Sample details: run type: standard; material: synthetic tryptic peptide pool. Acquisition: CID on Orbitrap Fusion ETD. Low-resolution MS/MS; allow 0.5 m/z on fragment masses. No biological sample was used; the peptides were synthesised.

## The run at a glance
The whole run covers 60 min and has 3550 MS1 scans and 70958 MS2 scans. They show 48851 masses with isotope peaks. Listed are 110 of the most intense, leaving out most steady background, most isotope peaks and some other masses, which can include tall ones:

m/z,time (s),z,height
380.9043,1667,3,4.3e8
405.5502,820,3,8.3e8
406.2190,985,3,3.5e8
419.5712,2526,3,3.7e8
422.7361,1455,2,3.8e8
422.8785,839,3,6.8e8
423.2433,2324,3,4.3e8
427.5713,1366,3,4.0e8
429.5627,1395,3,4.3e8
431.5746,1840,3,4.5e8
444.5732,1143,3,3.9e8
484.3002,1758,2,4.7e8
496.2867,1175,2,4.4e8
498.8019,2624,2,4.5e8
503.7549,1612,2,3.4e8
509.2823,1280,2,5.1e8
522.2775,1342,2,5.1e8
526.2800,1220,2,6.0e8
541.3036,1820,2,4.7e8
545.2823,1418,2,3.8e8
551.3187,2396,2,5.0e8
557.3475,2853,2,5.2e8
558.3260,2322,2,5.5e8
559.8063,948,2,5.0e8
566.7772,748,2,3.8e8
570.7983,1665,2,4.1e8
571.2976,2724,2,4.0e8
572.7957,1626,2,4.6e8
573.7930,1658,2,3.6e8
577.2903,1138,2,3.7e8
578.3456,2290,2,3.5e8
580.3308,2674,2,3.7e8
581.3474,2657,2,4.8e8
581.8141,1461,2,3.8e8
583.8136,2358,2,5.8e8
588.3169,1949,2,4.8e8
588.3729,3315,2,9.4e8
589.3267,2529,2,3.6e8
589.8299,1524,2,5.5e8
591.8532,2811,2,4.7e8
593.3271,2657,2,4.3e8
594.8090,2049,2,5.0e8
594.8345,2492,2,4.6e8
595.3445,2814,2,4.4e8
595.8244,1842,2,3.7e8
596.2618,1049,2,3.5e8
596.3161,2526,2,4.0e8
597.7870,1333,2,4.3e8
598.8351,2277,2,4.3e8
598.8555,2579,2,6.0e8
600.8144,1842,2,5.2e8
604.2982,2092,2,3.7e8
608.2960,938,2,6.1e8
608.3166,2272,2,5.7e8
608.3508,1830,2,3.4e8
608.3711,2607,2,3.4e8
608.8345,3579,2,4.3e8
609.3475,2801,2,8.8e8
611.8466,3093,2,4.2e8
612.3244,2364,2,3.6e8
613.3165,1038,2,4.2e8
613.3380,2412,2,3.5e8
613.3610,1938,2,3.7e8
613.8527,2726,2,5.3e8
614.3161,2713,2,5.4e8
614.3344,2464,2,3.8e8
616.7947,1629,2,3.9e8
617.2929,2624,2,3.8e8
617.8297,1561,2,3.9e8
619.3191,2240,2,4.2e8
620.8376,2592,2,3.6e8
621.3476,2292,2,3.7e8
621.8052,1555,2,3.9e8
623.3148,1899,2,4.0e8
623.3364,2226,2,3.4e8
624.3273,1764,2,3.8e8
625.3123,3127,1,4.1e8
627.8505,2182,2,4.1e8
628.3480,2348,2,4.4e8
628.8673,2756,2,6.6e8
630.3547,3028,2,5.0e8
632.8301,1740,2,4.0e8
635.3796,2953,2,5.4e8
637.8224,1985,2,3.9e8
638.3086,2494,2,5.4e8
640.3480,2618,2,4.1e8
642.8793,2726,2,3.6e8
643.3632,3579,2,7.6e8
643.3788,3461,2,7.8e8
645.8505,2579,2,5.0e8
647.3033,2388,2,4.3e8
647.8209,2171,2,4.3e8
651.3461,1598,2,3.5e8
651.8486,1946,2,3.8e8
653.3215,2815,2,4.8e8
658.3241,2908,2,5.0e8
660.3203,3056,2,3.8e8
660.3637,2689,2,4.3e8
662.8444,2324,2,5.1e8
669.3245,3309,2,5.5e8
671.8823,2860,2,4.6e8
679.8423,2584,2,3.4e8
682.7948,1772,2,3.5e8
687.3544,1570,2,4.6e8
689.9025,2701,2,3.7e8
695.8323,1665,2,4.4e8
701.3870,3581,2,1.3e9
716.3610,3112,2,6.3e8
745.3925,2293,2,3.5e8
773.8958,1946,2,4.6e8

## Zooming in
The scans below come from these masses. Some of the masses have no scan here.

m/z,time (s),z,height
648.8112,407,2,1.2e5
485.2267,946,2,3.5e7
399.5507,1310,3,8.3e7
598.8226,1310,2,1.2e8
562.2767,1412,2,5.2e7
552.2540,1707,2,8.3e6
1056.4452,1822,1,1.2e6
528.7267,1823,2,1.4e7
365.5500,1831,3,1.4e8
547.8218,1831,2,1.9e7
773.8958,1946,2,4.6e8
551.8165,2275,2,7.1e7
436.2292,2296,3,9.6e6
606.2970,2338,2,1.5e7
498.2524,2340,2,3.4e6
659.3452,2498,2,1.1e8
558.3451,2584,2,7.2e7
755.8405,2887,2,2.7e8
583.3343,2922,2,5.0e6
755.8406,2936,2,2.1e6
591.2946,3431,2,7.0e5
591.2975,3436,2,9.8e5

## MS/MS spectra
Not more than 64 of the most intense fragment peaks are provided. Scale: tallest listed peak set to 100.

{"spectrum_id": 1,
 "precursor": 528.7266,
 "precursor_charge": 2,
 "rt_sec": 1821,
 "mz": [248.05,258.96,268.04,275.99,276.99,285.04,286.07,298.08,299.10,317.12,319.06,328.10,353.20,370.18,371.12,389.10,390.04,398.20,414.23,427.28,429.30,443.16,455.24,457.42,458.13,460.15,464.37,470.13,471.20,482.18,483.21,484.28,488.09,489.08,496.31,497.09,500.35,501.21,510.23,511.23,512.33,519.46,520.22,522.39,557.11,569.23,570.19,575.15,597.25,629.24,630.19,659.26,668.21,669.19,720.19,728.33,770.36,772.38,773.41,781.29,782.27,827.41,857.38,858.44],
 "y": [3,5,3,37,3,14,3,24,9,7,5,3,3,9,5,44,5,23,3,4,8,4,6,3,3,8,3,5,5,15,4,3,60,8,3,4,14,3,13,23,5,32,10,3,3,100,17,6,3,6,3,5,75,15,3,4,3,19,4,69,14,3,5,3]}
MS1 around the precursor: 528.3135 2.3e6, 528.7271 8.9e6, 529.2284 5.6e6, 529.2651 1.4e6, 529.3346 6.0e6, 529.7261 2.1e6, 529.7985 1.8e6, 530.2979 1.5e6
Plausible peptides:
1. DC(+57.02)LVSYYH (prob. 0.99)
Peaks accounted for: 319.06 -> y2; 482.18 -> y3; 569.23 -> y4; 285.04 -> y4^2+; 668.21 -> y5; 781.29 -> y6; 275.99 -> b2; 389.10 -> b3; 488.09 -> b4; 575.15 -> b5; 470.13 -> b4-H2O; 557.11 -> b5-H2O; 720.19 -> b6-H2O; 248.05 -> a2; 460.15 -> a4; 519.46 -> prec-H2O^2+; 390.04 -> b3 isotope; 483.21 -> y3 isotope; 489.08 -> b4 isotope; 570.19 -> y4 isotope; 669.19 -> y5 isotope; 782.27 -> y6 isotope

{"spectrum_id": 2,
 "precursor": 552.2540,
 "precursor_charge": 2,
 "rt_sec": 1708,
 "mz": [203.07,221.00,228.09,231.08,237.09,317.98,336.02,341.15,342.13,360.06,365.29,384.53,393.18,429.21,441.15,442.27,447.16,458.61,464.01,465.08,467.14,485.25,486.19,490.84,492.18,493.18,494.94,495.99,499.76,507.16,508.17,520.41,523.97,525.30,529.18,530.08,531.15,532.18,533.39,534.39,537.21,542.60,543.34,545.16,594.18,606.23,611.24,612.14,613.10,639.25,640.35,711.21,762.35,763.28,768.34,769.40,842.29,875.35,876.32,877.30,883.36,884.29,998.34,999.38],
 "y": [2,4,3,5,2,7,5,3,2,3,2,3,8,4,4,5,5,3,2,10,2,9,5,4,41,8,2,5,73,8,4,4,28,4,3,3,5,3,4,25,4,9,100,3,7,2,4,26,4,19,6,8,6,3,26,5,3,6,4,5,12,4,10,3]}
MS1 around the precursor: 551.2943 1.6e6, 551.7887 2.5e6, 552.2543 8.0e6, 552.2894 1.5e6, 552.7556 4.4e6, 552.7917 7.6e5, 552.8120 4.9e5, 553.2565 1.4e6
Plausible peptides:
1. VHGVVFEDDS (prob. 0.99)
Peaks accounted for: 221.00 -> y2; 336.02 -> y3; 465.08 -> y4; 612.14 -> y5; 711.21 -> y6; 237.09 -> b2; 393.18 -> b4; 492.18 -> b5; 639.25 -> b6; 768.34 -> b7; 883.36 -> b8; 998.34 -> b9; 499.76 -> b9^2+; 203.07 -> y2-H2O; 317.98 -> y3-H2O; 447.16 -> y4-H2O; 594.18 -> y5-H2O; 543.34 -> prec-H2O^2+; 493.18 -> b5 isotope; 613.10 -> y5 isotope; 640.35 -> b6 isotope; 769.40 -> b7 isotope; 884.29 -> b8 isotope; 999.38 -> b9 isotope

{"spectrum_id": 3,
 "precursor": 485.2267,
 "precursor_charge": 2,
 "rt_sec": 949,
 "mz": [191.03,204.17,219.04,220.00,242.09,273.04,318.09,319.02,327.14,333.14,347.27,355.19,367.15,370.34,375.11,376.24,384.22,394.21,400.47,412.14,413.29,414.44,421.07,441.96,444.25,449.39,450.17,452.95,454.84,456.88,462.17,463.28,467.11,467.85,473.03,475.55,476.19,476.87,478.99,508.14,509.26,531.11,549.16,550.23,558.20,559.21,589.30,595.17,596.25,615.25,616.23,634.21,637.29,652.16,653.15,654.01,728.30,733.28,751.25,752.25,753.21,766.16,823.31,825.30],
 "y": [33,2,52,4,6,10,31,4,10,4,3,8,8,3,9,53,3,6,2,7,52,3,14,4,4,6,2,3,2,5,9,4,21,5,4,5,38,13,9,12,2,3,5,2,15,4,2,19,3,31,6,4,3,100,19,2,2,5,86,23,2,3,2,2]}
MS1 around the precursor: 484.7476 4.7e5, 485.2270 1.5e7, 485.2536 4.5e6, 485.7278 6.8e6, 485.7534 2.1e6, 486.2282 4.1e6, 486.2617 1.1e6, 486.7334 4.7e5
Plausible peptides:
1. AFVGSSGC(+57.02)GK (prob. 0.99)
Peaks accounted for: 204.17 -> y2; 421.07 -> y4; 508.14 -> y5; 595.17 -> y6; 652.16 -> y7; 751.25 -> y8; 376.24 -> y8^2+; 219.04 -> b2; 318.09 -> b3; 375.11 -> b4; 462.17 -> b5; 549.16 -> b6; 766.16 -> b8; 823.31 -> b9; 634.21 -> y7-H2O; 733.28 -> y8-H2O; 367.15 -> y8-H2O^2+; 531.11 -> b6-H2O; 191.03 -> a2; 476.19 -> prec-H2O^2+; 509.26 -> y5 isotope; 550.23 -> b6 isotope; 596.25 -> y6 isotope; 653.15 -> y7 isotope; 752.25 -> y8 isotope

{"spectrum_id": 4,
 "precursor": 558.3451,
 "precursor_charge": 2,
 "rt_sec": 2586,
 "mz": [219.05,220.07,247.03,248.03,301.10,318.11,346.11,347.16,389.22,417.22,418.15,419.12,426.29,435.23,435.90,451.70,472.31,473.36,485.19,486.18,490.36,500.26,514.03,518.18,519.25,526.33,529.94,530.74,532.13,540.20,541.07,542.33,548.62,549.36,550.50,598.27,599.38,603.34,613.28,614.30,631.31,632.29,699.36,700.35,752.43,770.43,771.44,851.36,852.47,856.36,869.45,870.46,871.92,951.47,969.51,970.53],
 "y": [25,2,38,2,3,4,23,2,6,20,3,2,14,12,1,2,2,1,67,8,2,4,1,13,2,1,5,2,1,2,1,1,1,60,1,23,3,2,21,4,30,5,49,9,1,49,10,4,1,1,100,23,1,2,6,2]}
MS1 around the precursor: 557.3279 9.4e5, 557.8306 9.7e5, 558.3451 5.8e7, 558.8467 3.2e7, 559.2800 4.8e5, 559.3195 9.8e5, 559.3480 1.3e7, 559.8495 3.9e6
Plausible peptides:
1. FVVATLPQLK (prob. 0.99)
Peaks accounted for: 485.19 -> y4; 598.27 -> y5; 699.36 -> y6; 770.43 -> y7; 869.45 -> y8; 435.23 -> y8^2+; 247.03 -> b2; 346.11 -> b3; 417.22 -> b4; 518.18 -> b5; 631.31 -> b6; 969.51 -> b9; 851.36 -> y8-H2O; 426.29 -> y8-H2O^2+; 500.26 -> b5-H2O; 613.28 -> b6-H2O; 219.05 -> a2; 318.11 -> a3; 389.22 -> a4; 549.36 -> prec-H2O^2+; 418.15 -> b4 isotope; 486.18 -> y4 isotope; 519.25 -> b5 isotope; 599.38 -> y5 isotope; 632.29 -> b6 isotope; 700.35 -> y6 isotope; 771.44 -> y7 isotope; 870.46 -> y8 isotope; 970.53 -> b9 isotope

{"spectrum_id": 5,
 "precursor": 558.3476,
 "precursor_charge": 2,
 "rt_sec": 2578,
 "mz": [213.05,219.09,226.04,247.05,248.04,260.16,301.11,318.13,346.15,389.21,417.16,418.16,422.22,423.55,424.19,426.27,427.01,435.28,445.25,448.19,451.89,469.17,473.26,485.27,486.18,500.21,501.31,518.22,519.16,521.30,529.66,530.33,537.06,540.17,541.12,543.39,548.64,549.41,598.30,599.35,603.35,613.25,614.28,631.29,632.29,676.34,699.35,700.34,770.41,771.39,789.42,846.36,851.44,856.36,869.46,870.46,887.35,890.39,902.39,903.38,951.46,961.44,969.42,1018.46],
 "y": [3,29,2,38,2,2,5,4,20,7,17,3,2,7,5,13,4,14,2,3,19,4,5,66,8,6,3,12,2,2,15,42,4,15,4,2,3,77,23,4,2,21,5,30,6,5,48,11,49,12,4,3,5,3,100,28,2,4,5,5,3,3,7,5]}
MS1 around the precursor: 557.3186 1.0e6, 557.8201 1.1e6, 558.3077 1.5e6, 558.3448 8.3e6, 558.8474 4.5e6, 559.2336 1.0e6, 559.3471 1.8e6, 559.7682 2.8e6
The same precursor as scan 4 and at about the same time. Recurring here: scan 4's b6, b9, y4, y5, y6, y7, y8 and y8^2+.
Plausible peptides:
1. FVVATLPQLK (prob. 0.99)
Peaks accounted for: 260.16 -> y2; 485.27 -> y4; 598.30 -> y5; 699.35 -> y6; 770.41 -> y7; 869.46 -> y8; 435.28 -> y8^2+; 247.05 -> b2; 346.15 -> b3; 417.16 -> b4; 518.22 -> b5; 631.29 -> b6; 856.36 -> b8; 969.42 -> b9; 851.44 -> y8-H2O; 426.27 -> y8-H2O^2+; 500.21 -> b5-H2O; 613.25 -> b6-H2O; 219.09 -> a2; 318.13 -> a3; 389.21 -> a4; 603.35 -> a6; 549.41 -> prec-H2O^2+; 418.16 -> b4 isotope; 486.18 -> y4 isotope; 519.16 -> b5 isotope; 599.35 -> y5 isotope; 614.28 -> b6-H2O isotope; 632.29 -> b6 isotope; 700.34 -> y6 isotope; 771.39 -> y7 isotope; 870.46 -> y8 isotope

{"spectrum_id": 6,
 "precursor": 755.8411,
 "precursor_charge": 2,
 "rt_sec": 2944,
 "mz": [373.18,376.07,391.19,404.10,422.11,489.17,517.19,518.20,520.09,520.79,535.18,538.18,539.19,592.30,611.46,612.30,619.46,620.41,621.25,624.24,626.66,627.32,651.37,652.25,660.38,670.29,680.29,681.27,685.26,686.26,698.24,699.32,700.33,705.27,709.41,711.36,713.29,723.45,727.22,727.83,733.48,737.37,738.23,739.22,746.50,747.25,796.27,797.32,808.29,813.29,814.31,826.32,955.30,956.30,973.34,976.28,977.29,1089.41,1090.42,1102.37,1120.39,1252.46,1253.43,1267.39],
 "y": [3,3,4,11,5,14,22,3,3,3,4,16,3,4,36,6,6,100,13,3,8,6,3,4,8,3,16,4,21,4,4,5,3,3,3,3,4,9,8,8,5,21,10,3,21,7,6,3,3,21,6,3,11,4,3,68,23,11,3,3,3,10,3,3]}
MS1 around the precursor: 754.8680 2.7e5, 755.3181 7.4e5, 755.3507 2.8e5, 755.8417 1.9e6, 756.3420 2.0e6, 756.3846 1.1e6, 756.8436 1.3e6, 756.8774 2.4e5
Plausible peptides:
1. EEYIYQFFEDK (prob. 0.99)
Peaks accounted for: 391.19 -> y3; 538.18 -> y4; 685.26 -> y5; 813.29 -> y6; 976.28 -> y7; 489.17 -> y7^2+; 1089.41 -> y8; 1252.46 -> y9; 626.66 -> y9^2+; 422.11 -> b3; 535.18 -> b4; 698.24 -> b5; 826.32 -> b6; 973.34 -> b7; 1120.39 -> b8; 373.18 -> y3-H2O; 520.09 -> y4-H2O; 796.27 -> y6-NH3; 404.10 -> b3-H2O; 517.19 -> b4-H2O; 680.29 -> b5-H2O; 808.29 -> b6-H2O; 955.30 -> b7-H2O; 1102.37 -> b8-H2O; 518.20 -> b4-H2O isotope; 539.19 -> y4 isotope; 681.27 -> b5-H2O isotope; 686.26 -> y5 isotope; 797.32 -> y6-NH3 isotope; 814.31 -> y6 isotope; 977.29 -> y7 isotope; 1090.42 -> y8 isotope; 1253.43 -> y9 isotope

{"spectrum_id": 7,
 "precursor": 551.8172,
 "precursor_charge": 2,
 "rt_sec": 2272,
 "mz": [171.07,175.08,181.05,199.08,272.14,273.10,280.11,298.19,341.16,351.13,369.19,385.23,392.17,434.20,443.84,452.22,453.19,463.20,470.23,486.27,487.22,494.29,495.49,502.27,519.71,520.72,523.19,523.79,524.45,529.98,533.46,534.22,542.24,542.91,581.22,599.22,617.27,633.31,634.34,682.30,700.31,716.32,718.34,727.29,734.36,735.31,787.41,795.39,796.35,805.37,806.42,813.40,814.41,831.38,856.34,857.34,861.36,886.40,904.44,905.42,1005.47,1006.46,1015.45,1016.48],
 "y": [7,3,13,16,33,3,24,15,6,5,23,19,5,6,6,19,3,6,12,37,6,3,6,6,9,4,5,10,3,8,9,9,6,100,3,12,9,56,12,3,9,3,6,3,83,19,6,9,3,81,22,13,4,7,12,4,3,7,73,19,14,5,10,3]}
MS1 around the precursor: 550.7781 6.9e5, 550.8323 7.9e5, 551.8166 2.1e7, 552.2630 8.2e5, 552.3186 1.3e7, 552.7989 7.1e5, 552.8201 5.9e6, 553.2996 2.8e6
Plausible peptides:
1. PTVATFTIPR (prob. 0.99)
Peaks accounted for: 175.08 -> y1; 272.14 -> y2; 385.23 -> y3; 486.27 -> y4; 633.31 -> y5; 734.36 -> y6; 805.37 -> y7; 904.44 -> y8; 1005.47 -> y9; 199.08 -> b2; 298.19 -> b3; 369.19 -> b4; 470.23 -> b5; 617.27 -> b6; 718.34 -> b7; 831.38 -> b8; 716.32 -> y6-H2O; 787.41 -> y7-H2O; 886.40 -> y8-H2O; 181.05 -> b2-H2O; 280.11 -> b3-H2O; 351.13 -> b4-H2O; 452.22 -> b5-H2O; 599.22 -> b6-H2O; 700.31 -> b7-H2O; 813.40 -> b8-H2O; 171.07 -> a2; 341.16 -> a4; 542.91 -> prec-H2O^2+; 453.19 -> b5-H2O isotope; 487.22 -> y4 isotope; 634.34 -> y5 isotope; 735.31 -> y6 isotope; 806.42 -> y7 isotope; 814.41 -> b8-H2O isotope; 905.42 -> y8 isotope; 1006.46 -> y9 isotope

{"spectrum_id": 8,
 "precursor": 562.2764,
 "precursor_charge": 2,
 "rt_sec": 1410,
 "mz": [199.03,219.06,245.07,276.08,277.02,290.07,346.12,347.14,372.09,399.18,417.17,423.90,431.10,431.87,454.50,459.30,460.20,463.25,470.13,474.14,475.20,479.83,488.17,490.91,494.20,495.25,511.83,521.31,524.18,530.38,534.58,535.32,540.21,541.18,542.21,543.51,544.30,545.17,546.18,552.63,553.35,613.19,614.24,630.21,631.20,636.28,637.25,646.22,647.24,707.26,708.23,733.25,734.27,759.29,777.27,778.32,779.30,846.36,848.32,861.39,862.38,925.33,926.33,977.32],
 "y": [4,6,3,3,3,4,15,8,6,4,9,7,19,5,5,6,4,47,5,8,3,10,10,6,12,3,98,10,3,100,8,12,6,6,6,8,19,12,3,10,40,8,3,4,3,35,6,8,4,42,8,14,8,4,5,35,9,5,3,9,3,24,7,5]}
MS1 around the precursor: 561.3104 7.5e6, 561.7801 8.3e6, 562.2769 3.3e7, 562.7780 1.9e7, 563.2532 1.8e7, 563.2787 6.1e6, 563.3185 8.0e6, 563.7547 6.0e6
Plausible peptides:
1. TPM(+15.99)AAAAFAEK (prob. 0.99)
Peaks accounted for: 276.08 -> y2; 347.14 -> y3; 494.20 -> y4; 636.28 -> y6; 707.26 -> y7; 778.32 -> y8; 925.33 -> y9; 463.25 -> y9^2+; 511.83 -> y10^2+; 199.03 -> b2; 346.12 -> b3; 417.17 -> b4; 488.17 -> b5; 630.21 -> b7; 777.27 -> b8; 848.32 -> b9; 977.32 -> b10; 399.18 -> b4-H2O; 470.13 -> b5-H2O; 759.29 -> b8-H2O; 553.35 -> prec-H2O^2+; 495.25 -> y4 isotope; 637.25 -> y6 isotope; 708.23 -> y7 isotope; 779.30 -> y8 isotope; 926.33 -> y9 isotope

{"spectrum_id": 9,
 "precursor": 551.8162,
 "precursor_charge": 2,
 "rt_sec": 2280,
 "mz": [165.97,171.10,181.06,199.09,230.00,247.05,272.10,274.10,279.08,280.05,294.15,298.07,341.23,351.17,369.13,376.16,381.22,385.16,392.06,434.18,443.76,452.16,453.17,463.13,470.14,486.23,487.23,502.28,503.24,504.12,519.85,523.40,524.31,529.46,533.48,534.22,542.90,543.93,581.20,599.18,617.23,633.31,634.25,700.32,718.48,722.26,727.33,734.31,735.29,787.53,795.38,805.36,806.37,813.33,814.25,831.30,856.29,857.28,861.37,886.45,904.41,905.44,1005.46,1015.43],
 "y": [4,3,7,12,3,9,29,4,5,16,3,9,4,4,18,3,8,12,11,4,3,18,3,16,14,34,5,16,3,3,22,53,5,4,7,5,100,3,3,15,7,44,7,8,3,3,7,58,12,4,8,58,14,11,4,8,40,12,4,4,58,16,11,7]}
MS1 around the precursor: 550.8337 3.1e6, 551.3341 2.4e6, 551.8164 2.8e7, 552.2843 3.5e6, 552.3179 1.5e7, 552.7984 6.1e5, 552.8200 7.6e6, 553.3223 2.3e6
Same precursor as scan 7 and at about the same time. Shared peaks include scan 7's y2, y3, y4, y5, y6, y7, y8 and y9.
Plausible peptides:
1. PTVATFTIPR (prob. 0.99)
Peaks accounted for: 272.10 -> y2; 385.16 -> y3; 486.23 -> y4; 633.31 -> y5; 734.31 -> y6; 805.36 -> y7; 904.41 -> y8; 1005.46 -> y9; 199.09 -> b2; 298.07 -> b3; 369.13 -> b4; 470.14 -> b5; 617.23 -> b6; 831.30 -> b8; 886.45 -> y8-H2O; 181.06 -> b2-H2O; 280.05 -> b3-H2O; 351.17 -> b4-H2O; 452.16 -> b5-H2O; 599.18 -> b6-H2O; 700.32 -> b7-H2O; 813.33 -> b8-H2O; 171.10 -> a2; 341.23 -> a4; 542.90 -> prec-H2O^2+; 453.17 -> b5-H2O isotope; 487.23 -> y4 isotope; 634.25 -> y5 isotope; 735.29 -> y6 isotope; 806.37 -> y7 isotope; 814.25 -> b8-H2O isotope; 905.44 -> y8 isotope

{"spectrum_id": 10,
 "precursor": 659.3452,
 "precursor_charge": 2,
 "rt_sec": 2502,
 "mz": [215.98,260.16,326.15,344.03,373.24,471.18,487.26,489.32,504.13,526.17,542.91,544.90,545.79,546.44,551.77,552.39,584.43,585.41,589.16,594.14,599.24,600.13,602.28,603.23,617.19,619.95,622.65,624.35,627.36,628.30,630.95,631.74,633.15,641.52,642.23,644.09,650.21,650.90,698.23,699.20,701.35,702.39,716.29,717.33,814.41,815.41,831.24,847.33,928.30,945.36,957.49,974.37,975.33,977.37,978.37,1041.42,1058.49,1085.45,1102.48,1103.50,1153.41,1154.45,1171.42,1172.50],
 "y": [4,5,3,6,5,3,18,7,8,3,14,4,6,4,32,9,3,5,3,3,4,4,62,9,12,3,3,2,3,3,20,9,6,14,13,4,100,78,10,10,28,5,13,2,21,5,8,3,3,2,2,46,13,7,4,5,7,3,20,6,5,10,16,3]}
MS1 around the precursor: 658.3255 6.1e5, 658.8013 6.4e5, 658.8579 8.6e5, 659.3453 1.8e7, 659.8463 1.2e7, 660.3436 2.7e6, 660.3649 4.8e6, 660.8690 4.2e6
Plausible peptides:
1. NTQC(+57.02)LVDNLLK (prob. 0.99)
Peaks accounted for: 260.16 -> y2; 373.24 -> y3; 487.26 -> y4; 602.28 -> y5; 701.35 -> y6; 814.41 -> y7; 974.37 -> y8; 1102.48 -> y9; 551.77 -> y9^2+; 215.98 -> b2; 344.03 -> b3; 504.13 -> b4; 617.19 -> b5; 716.29 -> b6; 831.24 -> b7; 945.36 -> b8; 1058.49 -> b9; 1171.42 -> b10; 957.49 -> y8-NH3; 1085.45 -> y9-NH3; 542.91 -> y9-H2O^2+; 326.15 -> b3-H2O; 599.24 -> b5-H2O; 600.13 -> b5-NH3; 698.23 -> b6-H2O; 928.30 -> b8-NH3; 1041.42 -> b9-NH3; 1153.41 -> b10-H2O; 1154.45 -> b10-NH3; 589.16 -> a5; 650.21 -> prec-H2O^2+; 603.23 -> y5 isotope; 702.39 -> y6 isotope; 717.33 -> b6 isotope; 815.41 -> y7 isotope; 975.33 -> y8 isotope; 1103.50 -> y9 isotope; 1172.50 -> b10 isotope

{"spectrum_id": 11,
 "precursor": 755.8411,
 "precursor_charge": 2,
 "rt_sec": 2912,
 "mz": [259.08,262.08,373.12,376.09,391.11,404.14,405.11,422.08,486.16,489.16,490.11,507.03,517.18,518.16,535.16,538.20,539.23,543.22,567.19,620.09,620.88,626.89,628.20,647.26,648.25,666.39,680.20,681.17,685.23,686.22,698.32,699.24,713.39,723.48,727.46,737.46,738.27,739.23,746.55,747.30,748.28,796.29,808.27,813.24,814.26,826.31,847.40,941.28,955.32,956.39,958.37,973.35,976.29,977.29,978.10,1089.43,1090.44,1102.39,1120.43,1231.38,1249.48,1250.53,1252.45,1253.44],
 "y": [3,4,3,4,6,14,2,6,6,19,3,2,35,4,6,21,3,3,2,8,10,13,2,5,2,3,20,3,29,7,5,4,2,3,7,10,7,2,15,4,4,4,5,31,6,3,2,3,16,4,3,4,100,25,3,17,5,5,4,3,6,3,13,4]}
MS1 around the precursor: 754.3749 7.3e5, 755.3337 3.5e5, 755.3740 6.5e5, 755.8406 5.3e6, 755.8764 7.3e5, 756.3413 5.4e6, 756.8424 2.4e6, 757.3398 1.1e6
The same precursor as scan 6. Recurring here: that scan's y4, y5, y6, y7, y7^2+, y8, y9 and y9^2+.
Plausible peptides:
1. EEYIYQFFEDK (prob. 0.99)
Peaks accounted for: 262.08 -> y2; 391.11 -> y3; 538.20 -> y4; 685.23 -> y5; 813.24 -> y6; 976.29 -> y7; 489.16 -> y7^2+; 1089.43 -> y8; 1252.45 -> y9; 626.89 -> y9^2+; 259.08 -> b2; 422.08 -> b3; 535.16 -> b4; 698.32 -> b5; 826.31 -> b6; 973.35 -> b7; 1120.43 -> b8; 1249.48 -> b9; 373.12 -> y3-H2O; 796.29 -> y6-NH3; 958.37 -> y7-H2O; 404.14 -> b3-H2O; 517.18 -> b4-H2O; 680.20 -> b5-H2O; 808.27 -> b6-H2O; 955.32 -> b7-H2O; 1102.39 -> b8-H2O; 1231.38 -> b9-H2O; 746.55 -> prec-H2O^2+; 405.11 -> b3-H2O isotope; 539.23 -> y4 isotope; 681.17 -> b5-H2O isotope; 686.22 -> y5 isotope; 814.26 -> y6 isotope; 977.29 -> y7 isotope; 1090.44 -> y8 isotope; 1250.53 -> b9 isotope; 1253.44 -> y9 isotope

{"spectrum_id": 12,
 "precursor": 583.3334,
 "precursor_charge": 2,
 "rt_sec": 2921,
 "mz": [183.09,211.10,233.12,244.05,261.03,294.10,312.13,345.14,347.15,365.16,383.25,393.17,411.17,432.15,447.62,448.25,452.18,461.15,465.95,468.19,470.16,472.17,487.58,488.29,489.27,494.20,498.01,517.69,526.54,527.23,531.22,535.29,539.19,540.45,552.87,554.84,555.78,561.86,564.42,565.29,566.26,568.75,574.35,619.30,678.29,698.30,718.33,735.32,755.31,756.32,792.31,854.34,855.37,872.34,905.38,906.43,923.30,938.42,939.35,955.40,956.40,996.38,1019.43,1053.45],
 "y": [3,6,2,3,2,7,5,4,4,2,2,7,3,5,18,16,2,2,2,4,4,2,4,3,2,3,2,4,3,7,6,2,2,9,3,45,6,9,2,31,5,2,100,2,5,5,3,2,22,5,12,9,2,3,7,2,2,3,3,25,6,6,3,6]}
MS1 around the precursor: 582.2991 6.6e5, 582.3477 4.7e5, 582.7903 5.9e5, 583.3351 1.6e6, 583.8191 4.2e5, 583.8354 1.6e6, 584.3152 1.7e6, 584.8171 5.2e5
Plausible peptides:
1. PLYNLPRHR (prob. 0.99)
Peaks accounted for: 312.13 -> y2; 468.19 -> y3; 565.29 -> y4; 678.29 -> y5; 792.31 -> y6; 955.40 -> y7; 211.10 -> b2; 488.29 -> b4; 698.30 -> b6; 854.34 -> b7; 294.10 -> y2-H2O; 938.42 -> y7-NH3; 470.16 -> b4-H2O; 183.09 -> a2; 574.35 -> prec-H2O^2+; 566.26 -> y4 isotope; 855.37 -> b7 isotope; 956.40 -> y7 isotope

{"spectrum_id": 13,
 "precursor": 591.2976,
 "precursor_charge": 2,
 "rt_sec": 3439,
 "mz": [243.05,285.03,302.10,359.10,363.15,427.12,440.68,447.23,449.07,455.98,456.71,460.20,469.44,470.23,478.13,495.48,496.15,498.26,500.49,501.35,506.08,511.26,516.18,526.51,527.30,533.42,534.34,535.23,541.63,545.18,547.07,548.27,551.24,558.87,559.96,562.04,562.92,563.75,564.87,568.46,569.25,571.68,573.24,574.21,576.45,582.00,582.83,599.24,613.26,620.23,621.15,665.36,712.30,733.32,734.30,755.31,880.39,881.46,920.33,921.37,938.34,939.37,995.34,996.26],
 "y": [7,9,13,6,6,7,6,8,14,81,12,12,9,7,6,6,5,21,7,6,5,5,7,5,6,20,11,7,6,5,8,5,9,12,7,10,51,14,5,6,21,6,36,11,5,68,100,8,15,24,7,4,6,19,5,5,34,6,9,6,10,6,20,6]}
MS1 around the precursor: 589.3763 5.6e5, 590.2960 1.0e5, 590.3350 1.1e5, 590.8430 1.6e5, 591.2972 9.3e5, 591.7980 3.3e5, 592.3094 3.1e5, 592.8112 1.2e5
Plausible peptides:
1. WDFLC(+57.02)TALR (prob. 0.90)
Peaks accounted for: 359.10 -> y3; 460.20 -> y4; 620.23 -> y5; 733.32 -> y6; 880.39 -> y7; 440.68 -> y7^2+; 995.34 -> y8; 498.26 -> y8^2+; 302.10 -> b2; 449.07 -> b3; 285.03 -> b2-NH3; 582.00 -> prec-H2O^2+; 621.15 -> y5 isotope; 734.30 -> y6 isotope; 881.46 -> y7 isotope; 996.26 -> y8 isotope

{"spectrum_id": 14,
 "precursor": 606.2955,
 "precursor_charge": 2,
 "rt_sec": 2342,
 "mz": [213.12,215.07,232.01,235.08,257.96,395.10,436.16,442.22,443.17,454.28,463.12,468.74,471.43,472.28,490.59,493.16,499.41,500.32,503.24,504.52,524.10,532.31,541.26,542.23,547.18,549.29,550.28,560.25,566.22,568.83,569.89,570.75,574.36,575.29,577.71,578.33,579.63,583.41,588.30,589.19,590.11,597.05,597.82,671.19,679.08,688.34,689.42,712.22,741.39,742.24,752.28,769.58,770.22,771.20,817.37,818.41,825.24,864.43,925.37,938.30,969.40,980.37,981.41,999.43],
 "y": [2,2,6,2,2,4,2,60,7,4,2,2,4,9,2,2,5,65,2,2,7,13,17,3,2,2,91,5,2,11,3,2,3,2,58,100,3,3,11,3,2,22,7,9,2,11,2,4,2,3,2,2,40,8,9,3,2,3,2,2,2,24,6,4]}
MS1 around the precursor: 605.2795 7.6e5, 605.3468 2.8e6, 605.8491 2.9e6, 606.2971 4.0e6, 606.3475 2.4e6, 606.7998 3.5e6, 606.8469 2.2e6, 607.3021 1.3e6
Plausible peptides:
1. AC(+57.02)YEFVPLGR (prob. 0.99)
Peaks accounted for: 442.22 -> y4; 541.26 -> y5; 688.34 -> y6; 817.37 -> y7; 395.10 -> b3; 524.10 -> b4; 671.19 -> b5; 770.22 -> b6; 215.07 -> y2-NH3; 742.24 -> a6; 980.37 -> b8 or y8; 597.05 -> prec-H2O^2+; 443.17 -> y4 isotope; 542.23 -> y5 isotope; 689.42 -> y6 isotope; 771.20 -> b6 isotope; 818.41 -> y7 isotope

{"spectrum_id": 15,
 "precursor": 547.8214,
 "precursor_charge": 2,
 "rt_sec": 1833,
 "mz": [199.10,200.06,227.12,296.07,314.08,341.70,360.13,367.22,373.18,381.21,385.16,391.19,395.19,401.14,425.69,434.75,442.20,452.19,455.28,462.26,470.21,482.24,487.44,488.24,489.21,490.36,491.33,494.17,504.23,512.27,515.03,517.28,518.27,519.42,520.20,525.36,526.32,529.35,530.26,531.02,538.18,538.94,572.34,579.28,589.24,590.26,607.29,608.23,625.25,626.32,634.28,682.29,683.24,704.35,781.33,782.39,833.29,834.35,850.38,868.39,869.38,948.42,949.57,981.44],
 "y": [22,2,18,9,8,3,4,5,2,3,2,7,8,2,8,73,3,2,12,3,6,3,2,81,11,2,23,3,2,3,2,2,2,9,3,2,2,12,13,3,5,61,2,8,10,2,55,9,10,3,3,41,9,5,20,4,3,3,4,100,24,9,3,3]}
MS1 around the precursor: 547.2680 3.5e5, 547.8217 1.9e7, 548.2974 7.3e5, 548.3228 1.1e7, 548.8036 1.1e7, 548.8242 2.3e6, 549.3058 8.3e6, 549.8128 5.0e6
Plausible peptides:
1. LLSVGHPPFK (prob. 0.99)
Peaks accounted for: 391.19 -> y3; 488.24 -> y4; 625.25 -> y5; 682.29 -> y6; 341.70 -> y6^2+; 781.33 -> y7; 868.39 -> y8; 434.75 -> y8^2+; 981.44 -> y9; 491.33 -> y9^2+; 227.12 -> b2; 314.08 -> b3; 607.29 -> b6; 704.35 -> b7; 948.42 -> b9; 373.18 -> y3-H2O; 850.38 -> y8-H2O; 296.07 -> b3-H2O; 395.19 -> b4-H2O; 452.19 -> b5-H2O; 589.24 -> b6-H2O; 199.10 -> a2; 385.16 -> a4; 442.20 -> a5; 579.28 -> a6; 538.94 -> prec-H2O^2+; 489.21 -> y4 isotope; 590.26 -> b6-H2O isotope; 626.32 -> y5 isotope; 683.24 -> y6 isotope; 782.39 -> y7 isotope; 869.38 -> y8 isotope; 949.57 -> b9 isotope

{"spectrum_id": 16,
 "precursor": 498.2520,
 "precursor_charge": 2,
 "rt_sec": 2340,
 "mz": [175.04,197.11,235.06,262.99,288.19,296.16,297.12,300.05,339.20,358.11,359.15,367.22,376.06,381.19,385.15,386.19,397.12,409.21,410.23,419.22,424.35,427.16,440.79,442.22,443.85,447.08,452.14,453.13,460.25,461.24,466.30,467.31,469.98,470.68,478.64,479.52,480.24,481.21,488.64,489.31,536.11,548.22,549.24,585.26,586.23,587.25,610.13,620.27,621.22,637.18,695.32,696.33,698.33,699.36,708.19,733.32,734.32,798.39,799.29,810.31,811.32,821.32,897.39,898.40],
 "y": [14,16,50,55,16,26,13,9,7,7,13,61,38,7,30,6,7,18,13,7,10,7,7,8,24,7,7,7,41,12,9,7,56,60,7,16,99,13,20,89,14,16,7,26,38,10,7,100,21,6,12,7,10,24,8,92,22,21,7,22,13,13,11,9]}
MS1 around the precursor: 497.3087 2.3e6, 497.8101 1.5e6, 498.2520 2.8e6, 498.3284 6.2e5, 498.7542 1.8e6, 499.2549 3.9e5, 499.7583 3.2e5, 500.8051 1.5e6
Against scan 13, this peptide measures about 186.09 Da lighter. The peaks in common include that scan's y3, y4, y5, y6 and y7^2+. Moved by the same mass: scan 13's b3 to 262.99 (b2 here).
Plausible peptides:
1. DFLC(+57.02)TALR (prob. 0.99)
Peaks accounted for: 175.04 -> y1; 288.19 -> y2; 359.15 -> y3; 460.25 -> y4; 620.27 -> y5; 733.32 -> y6; 367.22 -> y6^2+; 440.79 -> y7^2+; 262.99 -> b2; 376.06 -> b3; 536.11 -> b4; 637.18 -> b5; 708.19 -> b6; 821.32 -> b7; 442.22 -> y4-H2O; 358.11 -> b3-H2O; 235.06 -> a2; 489.31 -> prec-H2O^2+; 461.24 -> y4 isotope; 621.22 -> y5 isotope; 734.32 -> y6 isotope

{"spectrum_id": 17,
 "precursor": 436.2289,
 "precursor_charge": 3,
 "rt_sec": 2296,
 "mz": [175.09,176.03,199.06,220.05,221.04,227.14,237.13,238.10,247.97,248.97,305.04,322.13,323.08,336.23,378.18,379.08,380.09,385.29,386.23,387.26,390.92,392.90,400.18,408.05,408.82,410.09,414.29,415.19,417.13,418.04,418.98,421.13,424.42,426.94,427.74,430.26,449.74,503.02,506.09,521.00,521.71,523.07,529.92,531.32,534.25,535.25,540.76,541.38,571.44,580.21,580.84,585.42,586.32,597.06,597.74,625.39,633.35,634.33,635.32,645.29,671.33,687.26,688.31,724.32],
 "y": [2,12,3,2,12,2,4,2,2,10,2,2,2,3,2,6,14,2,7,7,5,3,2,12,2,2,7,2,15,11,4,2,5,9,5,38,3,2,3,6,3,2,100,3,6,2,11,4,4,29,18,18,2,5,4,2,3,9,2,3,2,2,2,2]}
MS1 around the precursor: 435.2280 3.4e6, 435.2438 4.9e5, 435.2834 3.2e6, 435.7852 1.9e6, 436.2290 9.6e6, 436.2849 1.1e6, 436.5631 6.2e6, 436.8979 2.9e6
Plausible peptides:
1. FTC(+57.02)NLHVLFR (prob. 0.99)
Peaks accounted for: 534.25 -> y4; 336.23 -> y5^2+; 392.90 -> y6^2+; 449.74 -> y7^2+; 529.92 -> y8^2+; 580.21 -> y9^2+; 248.97 -> b2; 417.13 -> y3-H2O; 221.04 -> a2; 430.26 -> prec-H2O^3+; 535.25 -> y4 isotope

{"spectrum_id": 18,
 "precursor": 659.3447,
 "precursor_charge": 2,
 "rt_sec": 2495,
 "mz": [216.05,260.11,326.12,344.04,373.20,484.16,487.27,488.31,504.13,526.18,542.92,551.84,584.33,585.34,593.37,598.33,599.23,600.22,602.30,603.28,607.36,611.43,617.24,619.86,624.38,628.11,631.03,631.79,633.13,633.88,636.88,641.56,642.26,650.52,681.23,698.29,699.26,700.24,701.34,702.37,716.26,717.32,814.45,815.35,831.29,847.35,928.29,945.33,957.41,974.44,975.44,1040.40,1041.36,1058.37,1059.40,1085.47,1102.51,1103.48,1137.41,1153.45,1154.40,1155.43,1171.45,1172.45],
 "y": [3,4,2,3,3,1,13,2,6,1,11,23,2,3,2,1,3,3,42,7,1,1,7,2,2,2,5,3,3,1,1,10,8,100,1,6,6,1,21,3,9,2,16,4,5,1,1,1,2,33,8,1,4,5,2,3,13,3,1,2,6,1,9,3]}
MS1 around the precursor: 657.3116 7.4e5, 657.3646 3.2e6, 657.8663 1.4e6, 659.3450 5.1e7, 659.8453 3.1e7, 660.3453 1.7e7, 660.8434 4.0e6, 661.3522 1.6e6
Same precursor as scan 10 and at about the same time. Recurring here: that scan's y3, y4, y5, y6, y7, y8, y9 and y9^2+.
Plausible peptides:
1. NTQC(+57.02)LVDNLLK (prob. 0.99)
Peaks accounted for: 260.11 -> y2; 373.20 -> y3; 487.27 -> y4; 602.30 -> y5; 701.34 -> y6; 814.45 -> y7; 974.44 -> y8; 1102.51 -> y9; 551.84 -> y9^2+; 216.05 -> b2; 344.04 -> b3; 504.13 -> b4; 617.24 -> b5; 716.26 -> b6; 831.29 -> b7; 945.33 -> b8; 1058.37 -> b9; 1171.45 -> b10; 585.34 -> y5-NH3; 957.41 -> y8-NH3; 1085.47 -> y9-NH3; 542.92 -> y9-H2O^2+; 599.23 -> b5-H2O; 600.22 -> b5-NH3; 698.29 -> b6-H2O; 699.26 -> b6-NH3; 1041.36 -> b9-NH3; 1153.45 -> b10-H2O; 1154.40 -> b10-NH3; 650.52 -> prec-H2O^2+; 488.31 -> y4 isotope; 603.28 -> y5 isotope; 700.24 -> b6-NH3 isotope; 702.37 -> y6 isotope; 717.32 -> b6 isotope; 815.35 -> y7 isotope; 975.44 -> y8 isotope; 1059.40 -> b9 isotope; 1103.48 -> y9 isotope; 1155.43 -> b10-NH3 isotope; 1172.45 -> b10 isotope

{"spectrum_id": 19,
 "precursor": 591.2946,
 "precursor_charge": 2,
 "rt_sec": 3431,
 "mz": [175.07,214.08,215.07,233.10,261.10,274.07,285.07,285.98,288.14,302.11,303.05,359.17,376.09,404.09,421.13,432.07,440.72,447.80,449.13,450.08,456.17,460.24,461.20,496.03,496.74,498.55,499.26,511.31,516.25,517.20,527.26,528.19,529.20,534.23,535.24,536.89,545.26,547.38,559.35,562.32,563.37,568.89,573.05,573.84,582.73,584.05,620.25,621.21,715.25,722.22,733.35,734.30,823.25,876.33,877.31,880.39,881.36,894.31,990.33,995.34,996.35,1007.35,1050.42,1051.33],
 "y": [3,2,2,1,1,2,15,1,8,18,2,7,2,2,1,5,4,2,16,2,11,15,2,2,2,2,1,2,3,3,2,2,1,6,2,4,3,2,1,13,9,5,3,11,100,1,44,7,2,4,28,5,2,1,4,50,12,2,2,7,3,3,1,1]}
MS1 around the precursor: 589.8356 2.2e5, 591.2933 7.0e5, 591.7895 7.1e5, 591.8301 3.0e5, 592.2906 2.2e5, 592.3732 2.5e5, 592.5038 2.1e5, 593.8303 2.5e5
The same precursor as scan 13 and at about the same time. Recurring here: that scan's b3, y3, y4, y5, y6, y7, y7^2+ and y8.
Plausible peptides:
1. WDFLC(+57.02)TALR (prob. 0.99)
Peaks accounted for: 175.07 -> y1; 288.14 -> y2; 359.17 -> y3; 460.24 -> y4; 620.25 -> y5; 733.35 -> y6; 880.39 -> y7; 440.72 -> y7^2+; 995.34 -> y8; 302.11 -> b2; 449.13 -> b3; 562.32 -> b4; 722.22 -> b5; 823.25 -> b6; 894.31 -> b7; 1007.35 -> b8; 285.07 -> b2-NH3; 876.33 -> b7-H2O; 877.31 -> b7-NH3; 534.23 -> a4; 450.08 -> b3 isotope; 461.20 -> y4 isotope; 621.21 -> y5 isotope; 734.30 -> y6 isotope; 881.36 -> y7 isotope; 996.35 -> y8 isotope

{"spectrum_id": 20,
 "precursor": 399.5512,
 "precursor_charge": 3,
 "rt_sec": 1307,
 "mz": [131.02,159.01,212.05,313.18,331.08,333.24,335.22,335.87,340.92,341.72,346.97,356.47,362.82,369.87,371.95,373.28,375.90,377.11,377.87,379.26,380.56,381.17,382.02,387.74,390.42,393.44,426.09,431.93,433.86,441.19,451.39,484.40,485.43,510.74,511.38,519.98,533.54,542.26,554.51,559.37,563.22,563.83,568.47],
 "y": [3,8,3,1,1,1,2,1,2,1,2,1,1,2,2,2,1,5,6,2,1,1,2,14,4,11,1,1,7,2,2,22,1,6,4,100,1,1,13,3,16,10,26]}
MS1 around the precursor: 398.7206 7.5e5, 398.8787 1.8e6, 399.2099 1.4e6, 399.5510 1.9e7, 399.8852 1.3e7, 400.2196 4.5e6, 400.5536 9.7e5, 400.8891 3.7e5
Plausible peptides:
1. ASATIAQIEHR (prob. 0.99)
Peaks accounted for: 377.11 -> y6^2+; 433.86 -> y7^2+; 484.40 -> y8^2+; 519.98 -> y9^2+; 563.22 -> y10^2+; 159.01 -> b2; 131.02 -> a2; 554.51 -> y4 or y10-H2O^2+

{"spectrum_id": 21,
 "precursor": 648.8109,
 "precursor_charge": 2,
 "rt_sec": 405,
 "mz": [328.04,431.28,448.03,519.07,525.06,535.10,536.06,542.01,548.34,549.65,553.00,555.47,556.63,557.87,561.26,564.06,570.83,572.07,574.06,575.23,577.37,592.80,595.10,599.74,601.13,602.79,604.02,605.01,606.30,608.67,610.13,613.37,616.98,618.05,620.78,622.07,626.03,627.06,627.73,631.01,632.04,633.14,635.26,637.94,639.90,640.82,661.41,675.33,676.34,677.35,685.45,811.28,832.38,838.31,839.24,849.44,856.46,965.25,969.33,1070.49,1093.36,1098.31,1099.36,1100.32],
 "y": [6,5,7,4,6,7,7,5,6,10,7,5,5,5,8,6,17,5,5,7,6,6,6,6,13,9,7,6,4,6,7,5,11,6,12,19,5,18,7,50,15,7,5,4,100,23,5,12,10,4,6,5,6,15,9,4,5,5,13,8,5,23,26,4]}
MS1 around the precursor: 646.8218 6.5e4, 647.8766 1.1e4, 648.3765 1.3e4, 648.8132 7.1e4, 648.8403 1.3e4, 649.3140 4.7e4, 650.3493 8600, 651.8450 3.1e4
Plausible peptides:
1. VVEMYNIDEGK (prob. 0.99)
Peaks accounted for: 448.03 -> y4; 561.26 -> y5; 675.33 -> y6; 838.31 -> y7; 969.33 -> y8; 1098.31 -> y9; 549.65 -> y9^2+; 328.04 -> b3; 622.07 -> b5; 849.44 -> b7; 1093.36 -> b9; 832.38 -> b7-NH3; 639.90 -> prec-H2O^2+; 839.24 -> y7 isotope

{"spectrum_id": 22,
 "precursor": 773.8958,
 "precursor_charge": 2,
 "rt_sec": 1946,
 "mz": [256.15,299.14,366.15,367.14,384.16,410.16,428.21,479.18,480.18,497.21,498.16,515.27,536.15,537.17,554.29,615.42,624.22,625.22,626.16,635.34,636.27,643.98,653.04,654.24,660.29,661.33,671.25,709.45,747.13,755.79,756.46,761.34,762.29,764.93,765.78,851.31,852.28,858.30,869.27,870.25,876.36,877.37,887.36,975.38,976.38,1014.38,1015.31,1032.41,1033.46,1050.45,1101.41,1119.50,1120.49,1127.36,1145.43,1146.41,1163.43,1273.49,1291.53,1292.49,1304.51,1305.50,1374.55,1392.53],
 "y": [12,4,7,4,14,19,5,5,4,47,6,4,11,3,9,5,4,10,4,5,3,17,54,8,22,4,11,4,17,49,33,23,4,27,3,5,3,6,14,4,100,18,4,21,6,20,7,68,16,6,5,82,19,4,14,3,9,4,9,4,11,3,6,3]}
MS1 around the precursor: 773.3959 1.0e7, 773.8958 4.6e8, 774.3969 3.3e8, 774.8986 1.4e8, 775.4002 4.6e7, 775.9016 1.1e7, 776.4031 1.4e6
Plausible peptides: unknown

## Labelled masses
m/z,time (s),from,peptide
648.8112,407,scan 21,VVEMYNIDEGK
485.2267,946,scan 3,AFVGSSGC(+57.02)GK
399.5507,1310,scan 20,ASATIAQIEHR
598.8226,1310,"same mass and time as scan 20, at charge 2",ASATIAQIEHR
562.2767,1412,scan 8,TPM(+15.99)AAAAFAEK
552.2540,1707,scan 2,VHGVVFEDDS
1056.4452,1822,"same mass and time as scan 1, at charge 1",DC(+57.02)LVSYYH
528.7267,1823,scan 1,DC(+57.02)LVSYYH
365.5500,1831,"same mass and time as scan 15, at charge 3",LLSVGHPPFK
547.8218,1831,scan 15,LLSVGHPPFK
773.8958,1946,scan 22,not assigned
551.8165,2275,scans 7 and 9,PTVATFTIPR
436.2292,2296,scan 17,FTC(+57.02)NLHVLFR
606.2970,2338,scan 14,AC(+57.02)YEFVPLGR
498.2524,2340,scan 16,DFLC(+57.02)TALR
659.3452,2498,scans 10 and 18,NTQC(+57.02)LVDNLLK
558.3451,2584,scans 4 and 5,FVVATLPQLK
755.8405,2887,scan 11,EEYIYQFFEDK
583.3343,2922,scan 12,PLYNLPRHR
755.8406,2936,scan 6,EEYIYQFFEDK
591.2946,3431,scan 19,WDFLC(+57.02)TALR
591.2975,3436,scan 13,WDFLC(+57.02)TALR